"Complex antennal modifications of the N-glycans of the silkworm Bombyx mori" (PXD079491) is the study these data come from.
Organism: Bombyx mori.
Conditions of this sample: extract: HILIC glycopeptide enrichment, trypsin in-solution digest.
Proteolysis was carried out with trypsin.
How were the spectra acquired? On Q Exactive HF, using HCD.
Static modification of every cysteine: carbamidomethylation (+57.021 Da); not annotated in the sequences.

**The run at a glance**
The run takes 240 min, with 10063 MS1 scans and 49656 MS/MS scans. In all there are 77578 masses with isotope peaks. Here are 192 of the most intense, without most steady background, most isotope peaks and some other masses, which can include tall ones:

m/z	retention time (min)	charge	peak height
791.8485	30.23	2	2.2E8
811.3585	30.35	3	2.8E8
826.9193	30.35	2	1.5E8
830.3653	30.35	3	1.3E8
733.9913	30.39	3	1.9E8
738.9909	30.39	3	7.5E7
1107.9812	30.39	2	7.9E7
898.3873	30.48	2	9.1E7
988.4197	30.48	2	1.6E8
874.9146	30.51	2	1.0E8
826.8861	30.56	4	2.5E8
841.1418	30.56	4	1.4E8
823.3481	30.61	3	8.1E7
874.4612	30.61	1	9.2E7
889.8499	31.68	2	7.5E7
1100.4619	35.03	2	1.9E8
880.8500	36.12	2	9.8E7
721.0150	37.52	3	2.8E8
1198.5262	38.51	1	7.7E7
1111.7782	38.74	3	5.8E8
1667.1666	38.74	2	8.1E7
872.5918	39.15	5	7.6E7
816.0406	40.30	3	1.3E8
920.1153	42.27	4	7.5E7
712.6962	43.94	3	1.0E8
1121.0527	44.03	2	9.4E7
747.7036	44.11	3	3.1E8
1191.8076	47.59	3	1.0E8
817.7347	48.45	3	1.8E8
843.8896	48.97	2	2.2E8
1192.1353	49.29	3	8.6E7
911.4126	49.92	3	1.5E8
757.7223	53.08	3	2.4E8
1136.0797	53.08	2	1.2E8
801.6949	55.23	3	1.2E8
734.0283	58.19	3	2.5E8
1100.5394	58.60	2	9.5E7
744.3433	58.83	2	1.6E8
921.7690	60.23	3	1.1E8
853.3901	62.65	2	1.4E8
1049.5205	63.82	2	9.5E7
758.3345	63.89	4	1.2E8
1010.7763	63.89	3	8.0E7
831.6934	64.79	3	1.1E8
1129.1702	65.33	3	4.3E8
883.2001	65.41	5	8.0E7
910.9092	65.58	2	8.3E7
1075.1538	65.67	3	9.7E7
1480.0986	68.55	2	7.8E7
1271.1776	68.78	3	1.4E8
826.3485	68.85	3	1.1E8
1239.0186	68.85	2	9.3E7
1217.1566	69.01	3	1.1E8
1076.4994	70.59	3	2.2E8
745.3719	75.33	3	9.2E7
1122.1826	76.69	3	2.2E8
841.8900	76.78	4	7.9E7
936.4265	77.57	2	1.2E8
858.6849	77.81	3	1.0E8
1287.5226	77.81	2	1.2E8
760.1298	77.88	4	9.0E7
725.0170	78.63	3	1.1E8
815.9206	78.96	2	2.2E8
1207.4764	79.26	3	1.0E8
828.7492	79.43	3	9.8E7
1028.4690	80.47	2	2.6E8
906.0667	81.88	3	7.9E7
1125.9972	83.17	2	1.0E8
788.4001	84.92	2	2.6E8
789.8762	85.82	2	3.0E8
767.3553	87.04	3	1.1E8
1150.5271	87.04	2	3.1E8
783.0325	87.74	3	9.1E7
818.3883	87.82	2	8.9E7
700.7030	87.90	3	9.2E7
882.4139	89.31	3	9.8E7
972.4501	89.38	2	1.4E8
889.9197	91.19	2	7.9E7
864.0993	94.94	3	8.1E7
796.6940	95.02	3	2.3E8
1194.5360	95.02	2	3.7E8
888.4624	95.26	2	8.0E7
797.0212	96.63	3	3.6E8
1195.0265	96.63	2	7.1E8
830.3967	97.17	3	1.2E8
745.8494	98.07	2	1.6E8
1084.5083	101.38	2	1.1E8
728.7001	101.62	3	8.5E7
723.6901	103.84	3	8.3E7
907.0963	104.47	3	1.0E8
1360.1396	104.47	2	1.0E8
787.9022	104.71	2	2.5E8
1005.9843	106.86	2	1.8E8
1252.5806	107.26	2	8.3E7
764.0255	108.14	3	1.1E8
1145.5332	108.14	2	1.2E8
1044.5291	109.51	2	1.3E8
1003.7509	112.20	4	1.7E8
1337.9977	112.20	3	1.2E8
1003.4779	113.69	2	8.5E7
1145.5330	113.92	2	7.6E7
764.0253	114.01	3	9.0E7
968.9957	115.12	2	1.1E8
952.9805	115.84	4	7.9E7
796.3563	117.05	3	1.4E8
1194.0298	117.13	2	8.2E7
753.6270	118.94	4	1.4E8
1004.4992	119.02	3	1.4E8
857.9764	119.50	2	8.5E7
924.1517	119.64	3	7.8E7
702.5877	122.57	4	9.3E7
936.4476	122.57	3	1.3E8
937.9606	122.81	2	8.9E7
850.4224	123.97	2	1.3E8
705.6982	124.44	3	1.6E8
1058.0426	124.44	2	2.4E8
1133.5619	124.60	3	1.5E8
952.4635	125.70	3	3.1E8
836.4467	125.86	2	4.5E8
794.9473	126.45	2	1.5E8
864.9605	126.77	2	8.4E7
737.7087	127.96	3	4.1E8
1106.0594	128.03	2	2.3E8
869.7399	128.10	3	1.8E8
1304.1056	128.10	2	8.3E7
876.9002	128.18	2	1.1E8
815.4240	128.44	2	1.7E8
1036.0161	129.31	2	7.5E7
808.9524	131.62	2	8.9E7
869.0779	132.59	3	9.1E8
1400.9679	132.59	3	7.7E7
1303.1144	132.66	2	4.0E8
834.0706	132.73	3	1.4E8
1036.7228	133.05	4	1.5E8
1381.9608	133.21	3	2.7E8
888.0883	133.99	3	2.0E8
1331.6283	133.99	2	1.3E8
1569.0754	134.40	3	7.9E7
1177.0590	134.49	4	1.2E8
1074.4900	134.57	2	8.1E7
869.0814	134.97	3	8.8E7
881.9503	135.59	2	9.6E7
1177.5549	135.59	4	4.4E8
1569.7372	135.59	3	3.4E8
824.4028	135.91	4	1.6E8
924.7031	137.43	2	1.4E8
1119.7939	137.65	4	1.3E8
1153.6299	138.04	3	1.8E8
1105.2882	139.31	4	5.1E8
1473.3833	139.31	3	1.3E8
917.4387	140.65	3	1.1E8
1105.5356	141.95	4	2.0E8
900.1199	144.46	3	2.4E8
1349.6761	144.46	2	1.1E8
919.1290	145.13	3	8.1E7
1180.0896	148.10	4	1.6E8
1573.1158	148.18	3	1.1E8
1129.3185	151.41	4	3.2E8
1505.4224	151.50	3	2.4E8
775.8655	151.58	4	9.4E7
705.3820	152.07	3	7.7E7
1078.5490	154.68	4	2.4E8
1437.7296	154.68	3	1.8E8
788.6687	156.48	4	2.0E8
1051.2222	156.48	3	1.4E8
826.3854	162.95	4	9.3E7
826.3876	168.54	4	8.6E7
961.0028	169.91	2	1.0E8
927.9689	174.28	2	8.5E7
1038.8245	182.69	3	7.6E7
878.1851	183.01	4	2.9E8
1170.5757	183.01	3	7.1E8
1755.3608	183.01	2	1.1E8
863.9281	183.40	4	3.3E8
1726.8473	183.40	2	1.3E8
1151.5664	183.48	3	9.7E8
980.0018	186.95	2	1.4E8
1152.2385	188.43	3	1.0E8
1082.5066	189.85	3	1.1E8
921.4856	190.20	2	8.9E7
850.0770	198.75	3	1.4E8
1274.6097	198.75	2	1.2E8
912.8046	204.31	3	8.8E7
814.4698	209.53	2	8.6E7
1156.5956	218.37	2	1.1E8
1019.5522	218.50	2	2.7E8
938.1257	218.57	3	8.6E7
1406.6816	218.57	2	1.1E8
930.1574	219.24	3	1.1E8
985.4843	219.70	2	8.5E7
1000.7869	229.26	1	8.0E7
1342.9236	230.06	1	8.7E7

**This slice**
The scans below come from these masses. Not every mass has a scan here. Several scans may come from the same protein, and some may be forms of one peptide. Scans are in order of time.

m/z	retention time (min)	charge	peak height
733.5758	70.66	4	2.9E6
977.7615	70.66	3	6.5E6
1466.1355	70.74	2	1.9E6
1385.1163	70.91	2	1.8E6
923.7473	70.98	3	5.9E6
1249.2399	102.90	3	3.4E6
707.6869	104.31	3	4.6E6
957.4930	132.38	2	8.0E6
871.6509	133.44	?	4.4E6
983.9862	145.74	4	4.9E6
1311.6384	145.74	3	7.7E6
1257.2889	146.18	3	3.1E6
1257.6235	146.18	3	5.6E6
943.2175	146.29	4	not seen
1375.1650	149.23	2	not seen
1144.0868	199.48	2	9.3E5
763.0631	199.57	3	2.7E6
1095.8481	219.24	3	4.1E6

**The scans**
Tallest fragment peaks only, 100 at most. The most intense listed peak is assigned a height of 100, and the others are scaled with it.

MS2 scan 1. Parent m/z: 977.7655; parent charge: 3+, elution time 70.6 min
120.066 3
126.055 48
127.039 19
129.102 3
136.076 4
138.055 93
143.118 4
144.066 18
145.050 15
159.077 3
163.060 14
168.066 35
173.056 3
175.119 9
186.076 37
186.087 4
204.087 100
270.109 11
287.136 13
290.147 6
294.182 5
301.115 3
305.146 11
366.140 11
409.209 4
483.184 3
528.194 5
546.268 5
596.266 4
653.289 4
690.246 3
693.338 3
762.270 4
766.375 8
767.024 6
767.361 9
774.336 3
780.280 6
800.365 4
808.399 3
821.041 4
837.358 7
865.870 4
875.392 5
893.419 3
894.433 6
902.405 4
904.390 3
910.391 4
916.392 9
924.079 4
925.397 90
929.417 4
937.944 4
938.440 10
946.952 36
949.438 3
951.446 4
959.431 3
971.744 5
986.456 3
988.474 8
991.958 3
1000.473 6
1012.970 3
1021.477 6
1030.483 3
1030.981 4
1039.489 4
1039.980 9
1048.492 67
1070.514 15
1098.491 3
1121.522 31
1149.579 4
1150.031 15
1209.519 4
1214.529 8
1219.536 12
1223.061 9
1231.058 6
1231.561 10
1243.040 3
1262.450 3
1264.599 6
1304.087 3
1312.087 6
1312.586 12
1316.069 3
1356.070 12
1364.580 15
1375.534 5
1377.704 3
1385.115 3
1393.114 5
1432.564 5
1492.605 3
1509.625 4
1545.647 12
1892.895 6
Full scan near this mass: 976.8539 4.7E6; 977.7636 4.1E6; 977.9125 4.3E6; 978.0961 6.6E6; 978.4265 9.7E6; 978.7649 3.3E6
Peptide matches:
1. N(HexNAc2Hex3Fuc1)YTHIDKQEAFHDFK (confidence 90%)
Source protein: Yellow-c (H9B420)
Explained peaks: y1-H2O 129.10, imm Y 136.08, HexNAc fragment oxonium 138.06, HexNAc fragment oxonium 144.07, HexNAc-2H2O oxonium 168.07, HexNAc-H2O oxonium 186.08, HexNAc oxonium 204.09, y2 294.18, HexHexNAc oxonium 366.14, y3 409.21, Hex2HexNAc oxonium 528.19, y4 546.27, y5 693.34, Y2(3+) 767.02, Y2(3+)+i 767.36, b13(2+) 800.37, y13(2+) 808.40, Y3(3+) 821.04, y7 893.42, Y0(2+) 946.95, y8 1021.48, Y1(2+) 1048.49, Y1+Fuc(2+) 1121.52, y9 1149.58, Y2(2+) 1150.03, Y2+Fuc(2+) 1223.06, Y3(2+) 1231.06, Y3(2+)+i 1231.56, y10 1264.60, Y4(2+) 1312.09, Y4(2+)+i 1312.59, Y5(2+) 1393.11, Y0 1892.90

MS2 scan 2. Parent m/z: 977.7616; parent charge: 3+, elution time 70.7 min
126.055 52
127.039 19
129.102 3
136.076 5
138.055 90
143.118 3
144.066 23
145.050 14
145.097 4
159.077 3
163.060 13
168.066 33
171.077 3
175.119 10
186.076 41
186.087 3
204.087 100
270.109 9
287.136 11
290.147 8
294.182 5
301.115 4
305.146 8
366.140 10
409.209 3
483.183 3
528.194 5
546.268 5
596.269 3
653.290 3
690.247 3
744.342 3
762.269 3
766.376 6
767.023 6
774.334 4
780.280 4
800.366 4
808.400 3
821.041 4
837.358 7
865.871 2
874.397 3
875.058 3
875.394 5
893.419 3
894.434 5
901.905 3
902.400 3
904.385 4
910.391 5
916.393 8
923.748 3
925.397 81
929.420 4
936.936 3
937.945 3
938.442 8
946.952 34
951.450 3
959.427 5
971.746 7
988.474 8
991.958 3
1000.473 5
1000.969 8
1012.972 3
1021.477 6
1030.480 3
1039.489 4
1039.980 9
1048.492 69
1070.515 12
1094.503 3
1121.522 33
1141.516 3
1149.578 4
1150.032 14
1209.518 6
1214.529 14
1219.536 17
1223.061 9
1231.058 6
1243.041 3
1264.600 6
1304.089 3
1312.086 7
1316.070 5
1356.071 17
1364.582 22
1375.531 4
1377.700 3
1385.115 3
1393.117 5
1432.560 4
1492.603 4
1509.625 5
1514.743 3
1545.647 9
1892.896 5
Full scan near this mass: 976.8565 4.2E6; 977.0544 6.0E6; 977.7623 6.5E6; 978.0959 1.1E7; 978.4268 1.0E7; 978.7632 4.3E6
Peptide matches:
1. N(HexNAc2Hex3Fuc1)YTHIDKQEAFHDFK (confidence 90%)
Source protein: Yellow-c (H9B420)
Explained peaks: y1-H2O 129.10, imm Y 136.08, HexNAc fragment oxonium 138.06, HexNAc fragment oxonium 144.07, HexNAc-2H2O oxonium 168.07, HexNAc-H2O oxonium 186.08, HexNAc oxonium 204.09, y2 294.18, HexHexNAc oxonium 366.14, y3 409.21, Hex2HexNAc oxonium 528.19, y4 546.27, Y2(3+) 767.02, b13(2+) 800.37, y13(2+) 808.40, Y3(3+) 821.04, Y4(3+) 875.06, Y4(3+)+i 875.39, y7 893.42, Y0(2+) 946.95, y8 1021.48, Y1(2+) 1048.49, Y1+Fuc(2+) 1121.52, y9 1149.58, Y2(2+) 1150.03, Y2+Fuc(2+) 1223.06, Y3(2+) 1231.06, y10 1264.60, Y4(2+) 1312.09, Y5(2+) 1393.12, y12 1514.74, Y0 1892.90

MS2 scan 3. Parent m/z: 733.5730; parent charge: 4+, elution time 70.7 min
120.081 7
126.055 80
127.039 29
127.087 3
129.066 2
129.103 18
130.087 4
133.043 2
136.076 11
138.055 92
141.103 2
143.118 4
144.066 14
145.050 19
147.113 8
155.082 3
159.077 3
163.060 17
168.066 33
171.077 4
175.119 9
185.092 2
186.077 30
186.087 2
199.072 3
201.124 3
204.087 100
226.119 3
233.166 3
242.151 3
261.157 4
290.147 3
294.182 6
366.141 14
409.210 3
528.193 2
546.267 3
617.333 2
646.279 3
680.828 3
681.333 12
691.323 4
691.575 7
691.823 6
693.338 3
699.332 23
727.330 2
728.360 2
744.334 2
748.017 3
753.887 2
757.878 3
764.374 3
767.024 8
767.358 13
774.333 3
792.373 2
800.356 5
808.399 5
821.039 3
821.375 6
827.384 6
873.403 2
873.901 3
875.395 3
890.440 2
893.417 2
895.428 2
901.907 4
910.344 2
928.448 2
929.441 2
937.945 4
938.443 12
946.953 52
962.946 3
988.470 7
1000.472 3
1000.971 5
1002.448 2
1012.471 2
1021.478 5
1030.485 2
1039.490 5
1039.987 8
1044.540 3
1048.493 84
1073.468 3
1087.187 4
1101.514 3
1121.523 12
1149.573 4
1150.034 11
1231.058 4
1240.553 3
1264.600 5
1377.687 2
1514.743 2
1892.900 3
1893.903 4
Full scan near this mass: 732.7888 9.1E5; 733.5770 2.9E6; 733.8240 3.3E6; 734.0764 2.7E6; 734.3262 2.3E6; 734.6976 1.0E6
Peptide matches:
1. N(HexNAc2Hex3Fuc1)YTHIDKQEAFHDFK (confidence 90%)
Source protein: Yellow-c (H9B420)
Explained peaks: imm F 120.08, y1-H2O 129.10, y1-NH3 130.09, imm Y 136.08, HexNAc fragment oxonium 138.06, HexNAc fragment oxonium 144.07, y1 147.11, HexNAc-2H2O oxonium 168.07, HexNAc-H2O oxonium 186.08, HexNAc oxonium 204.09, y2 294.18, HexHexNAc oxonium 366.14, y3 409.21, Hex2HexNAc oxonium 528.19, y4 546.27, y11-NH3(2+) 680.83, y5 693.34, Y1(3+) 699.33, b6 744.33, Y1+Fuc(3+) 748.02, y12(2+) 757.88, y6 764.37, Y2(3+) 767.02, Y2(3+)+i 767.36, y13(2+) 808.40, Y3(3+) 821.04, Y3(3+)+i 821.38, b14(2+) 873.90, y7 893.42, Y0(2+) 946.95, y8 1021.48, Y1(2+) 1048.49, Y1+Fuc(2+) 1121.52, y9 1149.57, Y2(2+) 1150.03, Y3(2+) 1231.06, y10 1264.60, y11 1377.69, y12 1514.74, Y0 1892.90, Y0+i 1893.90

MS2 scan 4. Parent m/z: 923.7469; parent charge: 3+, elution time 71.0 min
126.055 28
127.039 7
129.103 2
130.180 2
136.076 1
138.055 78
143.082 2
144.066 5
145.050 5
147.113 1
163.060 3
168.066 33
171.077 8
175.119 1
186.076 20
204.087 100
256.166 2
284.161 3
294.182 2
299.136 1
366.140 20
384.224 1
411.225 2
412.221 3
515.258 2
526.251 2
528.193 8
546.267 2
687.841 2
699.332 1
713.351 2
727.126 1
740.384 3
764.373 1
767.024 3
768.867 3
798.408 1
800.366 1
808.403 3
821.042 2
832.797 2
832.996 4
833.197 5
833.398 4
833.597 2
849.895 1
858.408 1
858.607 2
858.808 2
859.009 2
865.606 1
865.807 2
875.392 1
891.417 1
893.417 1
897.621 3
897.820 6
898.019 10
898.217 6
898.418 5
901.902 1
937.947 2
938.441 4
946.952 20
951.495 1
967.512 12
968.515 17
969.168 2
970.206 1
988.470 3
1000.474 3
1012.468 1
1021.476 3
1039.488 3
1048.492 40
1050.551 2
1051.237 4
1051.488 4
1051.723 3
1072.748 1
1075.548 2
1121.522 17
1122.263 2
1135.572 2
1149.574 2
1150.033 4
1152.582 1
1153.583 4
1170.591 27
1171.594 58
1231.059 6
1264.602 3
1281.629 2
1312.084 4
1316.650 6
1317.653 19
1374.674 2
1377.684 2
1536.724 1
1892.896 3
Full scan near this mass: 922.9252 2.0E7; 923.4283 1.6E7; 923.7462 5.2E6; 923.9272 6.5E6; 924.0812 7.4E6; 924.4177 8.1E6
Peptide matches:
1. N(HexNAc2Hex2Fuc1)YTHIDKQEAFHDFK (confidence 90%)
Source protein: Yellow-c (H9B420)
Explained peaks: y1-H2O 129.10, imm Y 136.08, HexNAc fragment oxonium 138.06, HexNAc fragment oxonium 144.07, y1 147.11, HexNAc-2H2O oxonium 168.07, HexNAc-H2O oxonium 186.08, HexNAc oxonium 204.09, y2 294.18, HexHexNAc oxonium 366.14, YTHI internal 515.26, Hex2HexNAc oxonium 528.19, y4 546.27, Y1(3+) 699.33, y6 764.37, Y2(3+) 767.02, b13(2+) 800.37, y13(2+) 808.40, Y3(3+) 821.04, y7 893.42, Y0(2+) 946.95, y8 1021.48, Y1(2+) 1048.49, Y1+Fuc(2+) 1121.52, y9 1149.57, Y2(2+) 1150.03, Y3(2+) 1231.06, y10 1264.60, Y4(2+) 1312.08, y11 1377.68, Y0 1892.90

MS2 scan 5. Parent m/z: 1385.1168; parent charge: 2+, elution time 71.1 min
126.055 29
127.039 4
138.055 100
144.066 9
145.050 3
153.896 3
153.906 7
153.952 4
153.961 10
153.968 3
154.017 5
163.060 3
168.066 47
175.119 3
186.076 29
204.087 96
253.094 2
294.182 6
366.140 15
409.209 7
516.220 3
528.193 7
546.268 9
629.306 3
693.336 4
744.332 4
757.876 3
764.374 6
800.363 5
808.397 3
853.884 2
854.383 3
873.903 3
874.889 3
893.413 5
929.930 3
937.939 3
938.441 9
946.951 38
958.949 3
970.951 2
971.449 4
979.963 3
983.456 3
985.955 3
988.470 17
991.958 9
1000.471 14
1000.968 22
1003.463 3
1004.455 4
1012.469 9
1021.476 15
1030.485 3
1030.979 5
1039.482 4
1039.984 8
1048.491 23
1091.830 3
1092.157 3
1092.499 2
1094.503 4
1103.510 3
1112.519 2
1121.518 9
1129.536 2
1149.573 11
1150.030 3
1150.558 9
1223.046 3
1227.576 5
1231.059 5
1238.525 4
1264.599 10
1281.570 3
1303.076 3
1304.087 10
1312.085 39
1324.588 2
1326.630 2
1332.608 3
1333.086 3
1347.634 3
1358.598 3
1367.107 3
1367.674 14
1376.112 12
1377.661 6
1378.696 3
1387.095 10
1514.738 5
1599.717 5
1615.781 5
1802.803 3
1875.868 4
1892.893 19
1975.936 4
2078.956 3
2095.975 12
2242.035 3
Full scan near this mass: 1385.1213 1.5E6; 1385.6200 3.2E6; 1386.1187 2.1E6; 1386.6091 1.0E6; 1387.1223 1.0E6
Peptide matches:
1. NYTHIDKQEAFHDFK, glycosylated (about 876 Da of glycan, composition uncertain) (confidence 90%)
Source protein: Yellow-c (H9B420)
Explained peaks: HexNAc fragment oxonium 138.06, HexNAc fragment oxonium 144.07, HexNAc-2H2O oxonium 168.07, HexNAc-H2O oxonium 186.08, HexNAc oxonium 204.09, HD internal 253.09, y2 294.18, HexHexNAc oxonium 366.14, y3 409.21, b4 516.22, Hex2HexNAc oxonium 528.19, y4 546.27, b5 629.31, y5 693.34, b6 744.33, y12(2+) 757.88, y6 764.37, b13(2+) 800.36, y13(2+) 808.40, b14(2+) 873.90, y7 893.41, Y0(2+) 946.95, b8-NH3 983.46, y8-H2O 1003.46, y8-NH3 1004.46, y8 1021.48, Y1(2+) 1048.49, Y1+Fuc(2+) 1121.52, b9 1129.54, y9 1149.57, Y2(2+) 1150.03, Y3(2+) 1231.06, y10 1264.60, Y4(2+) 1312.09, b11 1347.63, y12 1514.74, b13 1599.72, y13 1615.78, Y0 1892.89, Y1 2095.98, Y1+Fuc 2242.04

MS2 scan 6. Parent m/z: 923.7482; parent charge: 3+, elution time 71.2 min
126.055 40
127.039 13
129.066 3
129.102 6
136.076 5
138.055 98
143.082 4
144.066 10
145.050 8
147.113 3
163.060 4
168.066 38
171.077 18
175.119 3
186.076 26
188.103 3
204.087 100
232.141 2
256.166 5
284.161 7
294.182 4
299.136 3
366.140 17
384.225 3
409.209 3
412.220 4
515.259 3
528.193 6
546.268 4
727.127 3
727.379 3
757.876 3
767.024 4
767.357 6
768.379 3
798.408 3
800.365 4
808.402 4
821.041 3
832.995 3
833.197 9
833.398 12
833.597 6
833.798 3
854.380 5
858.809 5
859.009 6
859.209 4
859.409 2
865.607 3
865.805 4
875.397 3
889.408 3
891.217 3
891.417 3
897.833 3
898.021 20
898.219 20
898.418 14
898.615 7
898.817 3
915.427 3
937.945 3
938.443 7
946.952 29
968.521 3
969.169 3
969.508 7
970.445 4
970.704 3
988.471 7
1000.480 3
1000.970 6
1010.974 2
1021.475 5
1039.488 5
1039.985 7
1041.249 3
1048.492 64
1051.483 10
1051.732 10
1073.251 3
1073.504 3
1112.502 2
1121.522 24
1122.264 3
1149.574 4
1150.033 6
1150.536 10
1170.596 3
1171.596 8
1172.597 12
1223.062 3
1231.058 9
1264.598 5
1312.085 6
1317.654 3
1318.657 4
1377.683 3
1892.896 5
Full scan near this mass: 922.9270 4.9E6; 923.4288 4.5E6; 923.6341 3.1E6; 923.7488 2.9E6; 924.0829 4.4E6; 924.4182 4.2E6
Peptide matches:
1. N(HexNAc2Hex2Fuc1)YTHIDKQEAFHDFK (confidence 90%)
Source protein: Yellow-c (H9B420)
Explained peaks: y1-H2O 129.10, imm Y 136.08, HexNAc fragment oxonium 138.06, HexNAc fragment oxonium 144.07, y1 147.11, HexNAc-2H2O oxonium 168.07, HexNAc-H2O oxonium 186.08, HexNAc oxonium 204.09, y2 294.18, HexHexNAc oxonium 366.14, y3 409.21, YTHI internal 515.26, Hex2HexNAc oxonium 528.19, y4 546.27, y12(2+) 757.88, Y2(3+) 767.02, Y2(3+)+i 767.36, b13(2+) 800.37, y13(2+) 808.40, Y3(3+) 821.04, Y0(2+) 946.95, b8 1000.48, y8 1021.48, Y1(2+) 1048.49, b9-NH3 1112.50, Y1+Fuc(2+) 1121.52, y9 1149.57, Y2(2+) 1150.03, Y2(2+)+i 1150.54, Y2+Fuc(2+) 1223.06, Y3(2+) 1231.06, y10 1264.60, Y4(2+) 1312.09, y11 1377.68, Y0 1892.90

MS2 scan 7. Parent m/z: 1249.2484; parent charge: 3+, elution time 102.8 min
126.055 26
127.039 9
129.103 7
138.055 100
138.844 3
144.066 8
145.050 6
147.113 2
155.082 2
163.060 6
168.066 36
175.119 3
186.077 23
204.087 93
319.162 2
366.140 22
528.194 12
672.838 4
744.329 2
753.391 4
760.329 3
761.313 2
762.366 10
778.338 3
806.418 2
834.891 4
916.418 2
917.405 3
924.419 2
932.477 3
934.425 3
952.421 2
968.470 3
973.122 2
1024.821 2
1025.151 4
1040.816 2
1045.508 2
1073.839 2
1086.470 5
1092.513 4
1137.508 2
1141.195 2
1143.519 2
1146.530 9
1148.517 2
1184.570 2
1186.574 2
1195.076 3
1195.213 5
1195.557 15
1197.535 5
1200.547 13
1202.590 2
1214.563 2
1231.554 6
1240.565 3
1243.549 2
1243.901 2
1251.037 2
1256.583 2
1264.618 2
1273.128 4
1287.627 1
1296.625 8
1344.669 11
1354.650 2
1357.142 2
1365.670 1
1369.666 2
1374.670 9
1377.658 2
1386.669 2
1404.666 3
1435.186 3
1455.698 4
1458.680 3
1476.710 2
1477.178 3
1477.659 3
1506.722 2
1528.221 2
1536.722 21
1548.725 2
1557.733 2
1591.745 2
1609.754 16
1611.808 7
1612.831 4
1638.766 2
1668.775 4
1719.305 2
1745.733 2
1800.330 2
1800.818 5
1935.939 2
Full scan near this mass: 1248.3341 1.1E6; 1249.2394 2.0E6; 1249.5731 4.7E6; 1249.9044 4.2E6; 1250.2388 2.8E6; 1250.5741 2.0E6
Peptide matches:
1. EEFASDVRLIFSNCEVFNEDYSPVGRAGHNMR (confidence 60%)
Source protein: Bromodomain adjacent to zinc finger domain protein 2B-like (A0A8R2DPV8), if the peptide is right
Explained peaks: y1 175.12, y12(2+) 672.84, b7-H2O 760.33, b7 778.34, b14(2+) 834.89, b8-H2O 916.42, b8-NH3 917.41, b8 934.43, parent-NH3(3+) 1243.55, y12 1344.67, b12-NH3 1377.66, b27-H2O(2+) 1557.73, y27(2+) 1591.75, b14 1668.78, y31-NH3(2+) 1800.33, y31-NH3(2+)+i 1800.82

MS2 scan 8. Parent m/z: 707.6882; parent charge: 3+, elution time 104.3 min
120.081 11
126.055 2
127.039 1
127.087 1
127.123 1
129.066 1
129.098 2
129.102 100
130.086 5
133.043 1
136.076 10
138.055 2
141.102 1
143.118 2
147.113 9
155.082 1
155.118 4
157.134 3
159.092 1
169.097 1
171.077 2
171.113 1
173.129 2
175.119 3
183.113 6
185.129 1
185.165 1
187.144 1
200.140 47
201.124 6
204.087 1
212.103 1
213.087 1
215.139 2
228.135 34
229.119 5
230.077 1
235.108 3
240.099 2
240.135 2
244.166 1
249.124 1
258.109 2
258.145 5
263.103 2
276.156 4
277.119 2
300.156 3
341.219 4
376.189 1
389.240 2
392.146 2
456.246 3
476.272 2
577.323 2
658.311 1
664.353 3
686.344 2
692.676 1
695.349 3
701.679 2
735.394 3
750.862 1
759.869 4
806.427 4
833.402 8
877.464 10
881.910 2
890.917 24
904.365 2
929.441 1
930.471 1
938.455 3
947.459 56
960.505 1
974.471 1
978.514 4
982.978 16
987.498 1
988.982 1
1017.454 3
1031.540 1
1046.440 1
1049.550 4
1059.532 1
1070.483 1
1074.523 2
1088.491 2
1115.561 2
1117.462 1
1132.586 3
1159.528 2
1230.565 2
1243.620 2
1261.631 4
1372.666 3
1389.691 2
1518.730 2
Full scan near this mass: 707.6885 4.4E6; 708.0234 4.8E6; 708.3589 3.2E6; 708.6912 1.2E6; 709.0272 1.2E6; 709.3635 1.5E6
Peptide matches: unassigned

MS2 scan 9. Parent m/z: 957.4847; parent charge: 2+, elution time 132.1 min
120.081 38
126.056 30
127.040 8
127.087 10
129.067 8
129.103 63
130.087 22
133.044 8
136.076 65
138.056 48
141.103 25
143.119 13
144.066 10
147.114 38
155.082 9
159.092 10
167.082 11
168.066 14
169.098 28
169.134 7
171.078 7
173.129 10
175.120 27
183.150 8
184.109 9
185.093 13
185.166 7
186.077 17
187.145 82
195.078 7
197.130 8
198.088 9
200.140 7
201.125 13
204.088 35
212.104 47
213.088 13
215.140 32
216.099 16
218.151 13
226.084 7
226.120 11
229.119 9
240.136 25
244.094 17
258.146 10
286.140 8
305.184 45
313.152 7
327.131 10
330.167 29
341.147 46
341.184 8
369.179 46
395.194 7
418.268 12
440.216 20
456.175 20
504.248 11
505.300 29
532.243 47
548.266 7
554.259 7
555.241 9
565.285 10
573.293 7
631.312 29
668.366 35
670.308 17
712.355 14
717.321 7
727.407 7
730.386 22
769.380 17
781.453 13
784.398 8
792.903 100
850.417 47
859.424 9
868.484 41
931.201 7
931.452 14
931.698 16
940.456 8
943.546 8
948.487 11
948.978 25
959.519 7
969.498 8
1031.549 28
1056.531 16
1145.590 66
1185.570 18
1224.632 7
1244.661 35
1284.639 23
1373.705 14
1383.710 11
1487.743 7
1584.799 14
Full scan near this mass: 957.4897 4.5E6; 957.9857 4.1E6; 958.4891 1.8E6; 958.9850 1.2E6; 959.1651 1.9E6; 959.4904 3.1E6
Peptide matches:
1. TLDPNEVNYSIYSISAK (confidence 99%)
Source protein: Yellow-c (H9B420)
Explained peaks: y1-H2O 129.10, y1-NH3 130.09, imm Y 136.08, y1 147.11, PN-CO internal 184.11, DP-CO internal 185.09, a2 187.15, b2-H2O 197.13, y2-H2O 200.14, y2-NH3 201.13, PN internal 212.10, DP internal 213.09, b2 215.14, NE-CO internal 216.10, y2 218.15, NE-H2O internal 226.08, LD internal 229.12, NE internal 244.09, y3 305.18, DPN internal 327.13, b3 330.17, PNE internal 341.15, y4 418.27, LDPN internal 440.22, DPNE internal 456.18, y5 505.30, PNEVN internal 554.26, y10(2+) 573.29, y6 668.37, b6 670.31, PNEVNY internal 717.32, b7 769.38, y7 781.45, y14-NH3(2+) 784.40, y14(2+) 792.90, y15(2+) 850.42, y8 868.48, parent-H2O(2+) 948.49, parent-NH3(2+) 948.98, y9 1031.55, y10 1145.59, y11 1244.66, y12 1373.71, y13 1487.74, y14 1584.80

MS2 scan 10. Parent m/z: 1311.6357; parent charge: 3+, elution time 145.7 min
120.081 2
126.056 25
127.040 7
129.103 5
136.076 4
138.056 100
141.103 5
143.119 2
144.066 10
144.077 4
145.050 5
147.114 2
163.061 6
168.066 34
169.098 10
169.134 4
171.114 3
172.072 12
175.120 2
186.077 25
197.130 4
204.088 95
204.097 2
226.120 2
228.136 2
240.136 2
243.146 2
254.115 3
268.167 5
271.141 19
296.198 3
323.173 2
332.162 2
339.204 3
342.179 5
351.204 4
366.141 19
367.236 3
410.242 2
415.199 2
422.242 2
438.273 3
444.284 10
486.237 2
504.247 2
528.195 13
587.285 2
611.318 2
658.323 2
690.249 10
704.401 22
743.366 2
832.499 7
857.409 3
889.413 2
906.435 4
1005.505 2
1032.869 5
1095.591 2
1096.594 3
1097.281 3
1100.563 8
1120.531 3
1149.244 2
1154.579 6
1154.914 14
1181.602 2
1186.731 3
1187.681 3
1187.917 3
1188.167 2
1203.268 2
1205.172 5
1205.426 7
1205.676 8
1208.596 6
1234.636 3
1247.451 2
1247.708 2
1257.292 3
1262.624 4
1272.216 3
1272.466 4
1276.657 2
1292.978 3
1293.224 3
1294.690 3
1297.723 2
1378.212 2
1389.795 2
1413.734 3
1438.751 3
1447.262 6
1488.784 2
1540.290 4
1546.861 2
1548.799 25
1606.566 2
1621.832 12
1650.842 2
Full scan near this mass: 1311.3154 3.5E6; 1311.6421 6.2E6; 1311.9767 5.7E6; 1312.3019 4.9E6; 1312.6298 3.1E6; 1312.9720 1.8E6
Peptide matches:
1. NGVASSLNYVDLN(HexNAc2Hex3Fuc1)GTSDQLLKPYPSLK isolated at M+1 (confidence 90%)
Source protein: Yellow-c (H9B420)
Explained peaks: y1-H2O 129.10, imm Y 136.08, HexNAc fragment oxonium 138.06, VA-CO internal 143.12, HexNAc fragment oxonium 144.07, a2 144.08, y1 147.11, HexNAc-2H2O oxonium 168.07, VA internal 171.11, b2 172.07, HexNAc-H2O oxonium 186.08, HexNAc oxonium 204.09, LN internal 228.14, a3 243.15, b3-NH3 254.12, b3 271.14, b4 342.18, HexHexNAc oxonium 366.14, y4 444.28, Hex2HexNAc oxonium 528.20, b7-H2O 611.32, y6 704.40, b8 743.37, y7 832.50, b9-NH3 889.41, b9 906.44, b10 1005.51, Y1(3+) 1032.87, Y2(3+) 1100.56, b11 1120.53, Y2+Fuc(3+) 1149.24, Y3(3+) 1154.58, Y3(3+)+i 1154.91, y10 1186.73, Y4(3+) 1208.60, Y5(3+) 1262.62, Y0(2+) 1447.26, y14 1546.86, Y1(2+) 1548.80, Y1+Fuc(2+) 1621.83

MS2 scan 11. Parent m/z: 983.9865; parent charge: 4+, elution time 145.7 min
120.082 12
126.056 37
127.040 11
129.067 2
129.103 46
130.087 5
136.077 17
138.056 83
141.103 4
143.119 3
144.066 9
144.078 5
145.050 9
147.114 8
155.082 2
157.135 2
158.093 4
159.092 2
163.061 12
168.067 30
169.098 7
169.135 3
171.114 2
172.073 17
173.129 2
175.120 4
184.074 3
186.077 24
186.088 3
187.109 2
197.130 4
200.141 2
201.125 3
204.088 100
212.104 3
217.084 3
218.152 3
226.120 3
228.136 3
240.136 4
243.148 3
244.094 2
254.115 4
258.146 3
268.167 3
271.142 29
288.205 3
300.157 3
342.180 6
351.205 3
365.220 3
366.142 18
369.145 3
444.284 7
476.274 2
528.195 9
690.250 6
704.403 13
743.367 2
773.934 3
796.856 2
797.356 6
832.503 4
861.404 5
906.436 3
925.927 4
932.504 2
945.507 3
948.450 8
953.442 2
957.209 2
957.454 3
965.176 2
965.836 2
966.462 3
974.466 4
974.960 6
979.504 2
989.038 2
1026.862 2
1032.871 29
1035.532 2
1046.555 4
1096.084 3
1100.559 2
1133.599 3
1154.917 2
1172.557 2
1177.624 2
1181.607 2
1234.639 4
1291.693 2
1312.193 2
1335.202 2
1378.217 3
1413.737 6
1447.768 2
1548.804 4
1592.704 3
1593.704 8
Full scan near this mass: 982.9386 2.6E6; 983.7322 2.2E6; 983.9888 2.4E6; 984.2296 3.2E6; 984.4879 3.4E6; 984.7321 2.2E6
Peptide matches:
1. NGVASSLNYVDLNGTSDQLLKPYPSLK plus an N-glycan near 1038 Da; its composition is open, taking the precursor as the M+1 isotope peak (confidence 90%)
Source protein: Yellow-c (H9B420)
Explained peaks: y1-H2O 129.10, y1-NH3 130.09, imm Y 136.08, HexNAc fragment oxonium 138.06, VA-CO internal 143.12, HexNAc fragment oxonium 144.07, a2 144.08, y1 147.11, HexNAc-2H2O oxonium 168.07, VA internal 171.11, b2 172.07, SL-CO internal 173.13, HexNAc-H2O oxonium 186.08, LN-CO internal 200.14, SL internal 201.13, HexNAc oxonium 204.09, LN internal 228.14, VAS-H2O internal 240.14, a3 243.15, DQ internal 244.09, b3-NH3 254.12, VAS internal 258.15, b3 271.14, b4 342.18, HexHexNAc oxonium 366.14, y4 444.28, Hex2HexNAc oxonium 528.20, y6 704.40, b8 743.37, y14(2+) 773.93, y7 832.50, b9 906.44, Y0(3+) 965.18, Y1(3+) 1032.87, Y2(3+) 1100.56, y24(2+) 1312.19, Y1(2+) 1548.80

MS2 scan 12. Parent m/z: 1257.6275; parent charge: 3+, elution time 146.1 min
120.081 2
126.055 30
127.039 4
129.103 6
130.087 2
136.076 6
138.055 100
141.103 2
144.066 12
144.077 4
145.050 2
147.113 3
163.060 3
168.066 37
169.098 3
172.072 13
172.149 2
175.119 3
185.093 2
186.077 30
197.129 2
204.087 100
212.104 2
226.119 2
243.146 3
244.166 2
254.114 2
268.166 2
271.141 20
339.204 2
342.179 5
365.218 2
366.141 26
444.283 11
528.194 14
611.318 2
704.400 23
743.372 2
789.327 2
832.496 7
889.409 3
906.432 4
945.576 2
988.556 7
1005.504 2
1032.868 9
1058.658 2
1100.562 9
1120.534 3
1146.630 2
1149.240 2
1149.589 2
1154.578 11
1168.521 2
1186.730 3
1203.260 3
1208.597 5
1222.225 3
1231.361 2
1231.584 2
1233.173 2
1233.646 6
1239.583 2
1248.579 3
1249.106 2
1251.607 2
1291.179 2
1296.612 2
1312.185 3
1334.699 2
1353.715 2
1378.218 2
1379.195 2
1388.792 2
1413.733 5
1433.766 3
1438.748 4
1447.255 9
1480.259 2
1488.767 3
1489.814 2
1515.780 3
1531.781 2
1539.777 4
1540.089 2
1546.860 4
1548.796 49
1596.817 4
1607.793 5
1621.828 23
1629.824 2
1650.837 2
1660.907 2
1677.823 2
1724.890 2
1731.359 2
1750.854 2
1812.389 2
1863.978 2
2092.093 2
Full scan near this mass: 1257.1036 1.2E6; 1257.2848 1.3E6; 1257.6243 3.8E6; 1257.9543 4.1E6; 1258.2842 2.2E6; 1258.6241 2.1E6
Peptide matches:
1. NGVASSLNYVDLNGTSDQLLKPYPSLK plus an N-glycan near 876 Da; its composition is open, taking the precursor as the M+1 isotope peak (confidence 90%)
Source protein: Yellow-c (H9B420)
Explained peaks: y1-H2O 129.10, y1-NH3 130.09, imm Y 136.08, HexNAc fragment oxonium 138.06, HexNAc fragment oxonium 144.07, a2 144.08, y1 147.11, HexNAc-2H2O oxonium 168.07, b2 172.07, PS internal 185.09, HexNAc-H2O oxonium 186.08, HexNAc oxonium 204.09, a3 243.15, b3-NH3 254.11, b3 271.14, b4 342.18, HexHexNAc oxonium 366.14, y4 444.28, Hex2HexNAc oxonium 528.19, b7-H2O 611.32, y6 704.40, b8 743.37, y7 832.50, b9-NH3 889.41, b9 906.43, y8 945.58, b10 1005.50, Y1(3+) 1032.87, y9 1058.66, Y2(3+) 1100.56, b11 1120.53, Y2+Fuc(3+) 1149.24, Y3(3+) 1154.58, y10 1186.73, Y4(3+) 1208.60, y22(2+) 1233.17, y24(2+) 1312.19, y12 1388.79, Y0(2+) 1447.26, y13 1489.81, y14 1546.86, Y1(2+) 1548.80, Y1+Fuc(2+) 1621.83, y15 1660.91, Y3(2+) 1731.36, Y4(2+) 1812.39

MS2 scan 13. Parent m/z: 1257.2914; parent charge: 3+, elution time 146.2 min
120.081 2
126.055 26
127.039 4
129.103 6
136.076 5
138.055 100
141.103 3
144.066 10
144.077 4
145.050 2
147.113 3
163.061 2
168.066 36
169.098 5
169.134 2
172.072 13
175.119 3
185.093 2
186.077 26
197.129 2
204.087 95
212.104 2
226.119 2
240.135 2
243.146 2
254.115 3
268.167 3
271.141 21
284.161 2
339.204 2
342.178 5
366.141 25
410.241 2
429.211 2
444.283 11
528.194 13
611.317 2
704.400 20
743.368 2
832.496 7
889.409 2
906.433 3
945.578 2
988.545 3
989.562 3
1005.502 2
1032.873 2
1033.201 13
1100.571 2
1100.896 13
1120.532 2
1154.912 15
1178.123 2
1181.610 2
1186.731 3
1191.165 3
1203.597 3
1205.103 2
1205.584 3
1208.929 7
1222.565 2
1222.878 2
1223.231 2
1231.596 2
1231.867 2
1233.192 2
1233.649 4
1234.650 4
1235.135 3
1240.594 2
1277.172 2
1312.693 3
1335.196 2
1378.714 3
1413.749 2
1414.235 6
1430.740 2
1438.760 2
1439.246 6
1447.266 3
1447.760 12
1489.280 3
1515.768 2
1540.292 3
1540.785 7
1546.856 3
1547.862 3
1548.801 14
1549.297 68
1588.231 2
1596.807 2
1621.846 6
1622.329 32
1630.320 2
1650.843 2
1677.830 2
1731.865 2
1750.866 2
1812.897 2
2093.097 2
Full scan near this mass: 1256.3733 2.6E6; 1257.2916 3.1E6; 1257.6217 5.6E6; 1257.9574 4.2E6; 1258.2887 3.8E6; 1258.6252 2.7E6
Peptide matches:
1. NGVASSLNYVDLNGTSDQLLKPYPSLK with an N-glycan of about 876 Da, composition not settled (confidence 90%)
Source protein: Yellow-c (H9B420)
Explained peaks: y1-H2O 129.10, imm Y 136.08, HexNAc fragment oxonium 138.06, HexNAc fragment oxonium 144.07, a2 144.08, y1 147.11, HexNAc-2H2O oxonium 168.07, b2 172.07, PS internal 185.09, HexNAc-H2O oxonium 186.08, HexNAc oxonium 204.09, a3 243.15, b3-NH3 254.12, b3 271.14, b4 342.18, HexHexNAc oxonium 366.14, b5 429.21, y4 444.28, Hex2HexNAc oxonium 528.19, b7-H2O 611.32, y6 704.40, b8 743.37, y7 832.50, b9-NH3 889.41, b9 906.43, y8 945.58, b10 1005.50, Y1(3+) 1032.87, b11 1120.53, y10 1186.73, Y0(2+) 1447.27, y14 1546.86, y14+i 1547.86, Y1(2+) 1548.80

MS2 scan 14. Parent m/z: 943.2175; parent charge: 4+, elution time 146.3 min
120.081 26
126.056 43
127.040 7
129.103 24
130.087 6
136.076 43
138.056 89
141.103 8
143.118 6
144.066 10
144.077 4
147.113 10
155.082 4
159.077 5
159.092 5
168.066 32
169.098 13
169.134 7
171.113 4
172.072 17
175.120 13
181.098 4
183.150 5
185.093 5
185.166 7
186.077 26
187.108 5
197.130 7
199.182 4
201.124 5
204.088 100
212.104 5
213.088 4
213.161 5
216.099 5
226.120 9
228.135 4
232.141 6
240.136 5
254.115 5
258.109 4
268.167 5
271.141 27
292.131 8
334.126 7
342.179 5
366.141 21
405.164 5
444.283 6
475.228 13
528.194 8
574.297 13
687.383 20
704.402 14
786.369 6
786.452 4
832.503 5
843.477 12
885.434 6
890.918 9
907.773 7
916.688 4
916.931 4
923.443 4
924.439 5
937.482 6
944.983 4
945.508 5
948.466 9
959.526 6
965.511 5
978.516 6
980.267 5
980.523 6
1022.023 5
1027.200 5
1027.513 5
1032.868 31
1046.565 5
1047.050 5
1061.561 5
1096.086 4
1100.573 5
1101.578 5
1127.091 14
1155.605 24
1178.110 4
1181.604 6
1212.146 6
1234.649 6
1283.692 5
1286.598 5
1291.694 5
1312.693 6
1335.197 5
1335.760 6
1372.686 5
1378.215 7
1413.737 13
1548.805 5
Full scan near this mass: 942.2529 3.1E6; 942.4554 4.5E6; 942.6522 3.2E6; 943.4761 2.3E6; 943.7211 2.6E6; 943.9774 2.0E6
Peptide matches: none found

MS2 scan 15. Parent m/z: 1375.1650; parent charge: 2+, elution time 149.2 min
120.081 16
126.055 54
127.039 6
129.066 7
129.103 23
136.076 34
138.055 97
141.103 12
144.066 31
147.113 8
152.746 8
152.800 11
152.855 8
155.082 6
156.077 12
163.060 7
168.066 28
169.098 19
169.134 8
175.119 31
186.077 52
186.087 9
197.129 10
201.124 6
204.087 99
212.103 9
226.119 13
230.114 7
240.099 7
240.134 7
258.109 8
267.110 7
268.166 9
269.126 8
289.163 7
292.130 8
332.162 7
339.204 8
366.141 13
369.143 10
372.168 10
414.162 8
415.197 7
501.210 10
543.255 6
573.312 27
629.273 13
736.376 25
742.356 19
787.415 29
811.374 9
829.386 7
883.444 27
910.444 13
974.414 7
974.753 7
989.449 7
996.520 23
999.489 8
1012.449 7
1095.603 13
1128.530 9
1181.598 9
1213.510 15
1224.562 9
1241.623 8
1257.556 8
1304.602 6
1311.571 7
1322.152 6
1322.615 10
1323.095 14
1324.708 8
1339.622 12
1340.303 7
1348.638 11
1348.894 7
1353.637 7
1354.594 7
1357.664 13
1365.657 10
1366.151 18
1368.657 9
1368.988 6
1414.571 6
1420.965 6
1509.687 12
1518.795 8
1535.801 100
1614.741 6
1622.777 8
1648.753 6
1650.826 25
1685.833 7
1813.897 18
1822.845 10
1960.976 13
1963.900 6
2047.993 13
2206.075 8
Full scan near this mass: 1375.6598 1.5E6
Peptide matches:
1. GQGTQASASFYDPNTQVLFYGQVNR isolated at M+1 (confidence 98%)
Source protein: Yellow-c (H9B420)
Explained peaks: imm F 120.08, imm Y 136.08, y1 175.12, b2 186.09, ASA-H2O internal 212.10, ASA internal 230.11, y2 289.16, QGTQ internal 415.20, b6 543.26, y5 573.31, y6 736.38, y7 883.44, y8 996.52, y9 1095.60, b12 1213.51, y11 1324.71, parent-H2O(2+) 1365.66, parent-NH3(2+) 1366.15, y13 1535.80, y14 1650.83, y15 1813.90, y16 1960.98, y17 2047.99, y19 2206.08

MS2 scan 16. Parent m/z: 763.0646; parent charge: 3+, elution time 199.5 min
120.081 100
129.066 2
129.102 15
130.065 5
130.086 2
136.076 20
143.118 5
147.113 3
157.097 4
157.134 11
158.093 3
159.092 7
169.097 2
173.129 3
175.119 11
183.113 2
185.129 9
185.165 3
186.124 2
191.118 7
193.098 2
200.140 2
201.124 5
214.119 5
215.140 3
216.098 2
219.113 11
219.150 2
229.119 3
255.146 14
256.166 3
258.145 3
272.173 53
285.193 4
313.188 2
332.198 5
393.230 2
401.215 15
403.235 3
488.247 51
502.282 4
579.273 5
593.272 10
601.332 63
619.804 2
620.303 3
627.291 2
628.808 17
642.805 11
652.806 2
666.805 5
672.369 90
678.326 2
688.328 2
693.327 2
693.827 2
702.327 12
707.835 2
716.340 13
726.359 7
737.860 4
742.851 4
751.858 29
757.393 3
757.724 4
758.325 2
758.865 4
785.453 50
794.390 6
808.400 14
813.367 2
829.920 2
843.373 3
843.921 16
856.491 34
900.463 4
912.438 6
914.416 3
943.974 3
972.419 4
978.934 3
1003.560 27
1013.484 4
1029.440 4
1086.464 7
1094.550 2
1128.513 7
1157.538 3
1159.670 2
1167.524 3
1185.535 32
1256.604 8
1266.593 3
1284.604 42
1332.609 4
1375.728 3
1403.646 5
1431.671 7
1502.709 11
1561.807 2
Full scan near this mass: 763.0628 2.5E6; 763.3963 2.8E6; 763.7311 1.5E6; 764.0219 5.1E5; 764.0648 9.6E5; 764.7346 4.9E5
Peptide matches:
1. VGGVEFHWTDGVFALALSEPR (confidence 99%)
Source protein: Yellow-c (H9B420)
Explained peaks: imm F 120.08, a2 129.10, b2 157.10, AL-CO internal 157.13, y1-NH3 158.09, imm W 159.09, LS-CO internal 173.13, y1 175.12, LS-H2O internal 183.11, AL internal 185.13, a3 186.12, FA-CO internal 191.12, LS internal 201.12, b3 214.12, FA internal 219.11, VE internal 229.12, y2-NH3 255.15, ALA internal 256.17, y2 272.17, a4 285.19, b4 313.19, FAL internal 332.20, y7(2+) 393.23, y3 401.22, FALA internal 403.24, y4 488.25, y9(2+) 502.28, b11(2+) 593.27, y5 601.33, b12(2+) 642.81, y6 672.37, b13(2+) 716.34, b7 726.36, b14-H2O(2+) 742.85, b14(2+) 751.86, y7 785.45, b15(2+) 808.40, b16(2+) 843.92, y8 856.49, b17(2+) 900.46, b8 912.44, b18(2+) 943.97, y9 1003.56, b9 1013.48, y20(2+) 1094.55, b10 1128.51, a11 1157.54, b11-H2O 1167.52, b11 1185.54, a12 1256.60, b12-H2O 1266.59, b12 1284.60, y13 1375.73, b13 1431.67, b14 1502.71, y14 1561.81

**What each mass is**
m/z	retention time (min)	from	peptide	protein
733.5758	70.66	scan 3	N(HexNAc2Hex3Fuc1)YTHIDKQEAFHDFK	Yellow-c (H9B420)
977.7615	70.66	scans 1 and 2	N(HexNAc2Hex3Fuc1)YTHIDKQEAFHDFK	Yellow-c (H9B420)
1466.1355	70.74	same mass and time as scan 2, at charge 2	N(HexNAc2Hex3Fuc1)YTHIDKQEAFHDFK	Yellow-c (H9B420)
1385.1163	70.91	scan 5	NYTHIDKQEAFHDFK carrying about 876 Da of N-glycan of unsettled composition	Yellow-c (H9B420)
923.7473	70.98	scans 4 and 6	N(HexNAc2Hex2Fuc1)YTHIDKQEAFHDFK	Yellow-c (H9B420)
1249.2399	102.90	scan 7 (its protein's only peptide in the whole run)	EEFASDVRLIFSNCEVFNEDYSPVGRAGHNMR (uncertain)	Bromodomain adjacent to zinc finger domain protein 2B-like (A0A8R2DPV8), if the peptide is right (rests on one peptide)
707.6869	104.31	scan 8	no label	-
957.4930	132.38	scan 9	TLDPNEVNYSIYSISAK	Yellow-c (H9B420)
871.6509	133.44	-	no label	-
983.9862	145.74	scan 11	NGVASSLNYVDLNGTSDQLLKPYPSLK carrying about 1038 Da of N-glycan of unsettled composition, taking the precursor as the M+1 isotope peak	Yellow-c (H9B420)
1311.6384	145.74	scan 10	NGVASSLNYVDLN(HexNAc2Hex3Fuc1)GTSDQLLKPYPSLK isolated at M+1	Yellow-c (H9B420)
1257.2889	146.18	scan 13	NGVASSLNYVDLNGTSDQLLKPYPSLK carrying about 876 Da of N-glycan of unsettled composition	Yellow-c (H9B420)
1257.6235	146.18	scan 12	NGVASSLNYVDLNGTSDQLLKPYPSLK plus an N-glycan near 876 Da; its composition is open, taking the precursor as the M+1 isotope peak	Yellow-c (H9B420)
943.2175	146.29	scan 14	no label	-
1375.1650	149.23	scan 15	GQGTQASASFYDPNTQVLFYGQVNR isolated at M+1	Yellow-c (H9B420)
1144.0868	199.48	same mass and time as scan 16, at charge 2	VGGVEFHWTDGVFALALSEPR	Yellow-c (H9B420)
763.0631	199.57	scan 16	VGGVEFHWTDGVFALALSEPR	Yellow-c (H9B420)
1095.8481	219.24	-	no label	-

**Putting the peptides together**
- Scans 1, 2, 3, 4, 5, 6, 9, 10, 11, 12, 13, 15 and 16: 5 peptides of Yellow-c (H9B420). These scans cover residues 74-100, 236-256, 283-297, 303-327 and 382-398 of its 407 residues.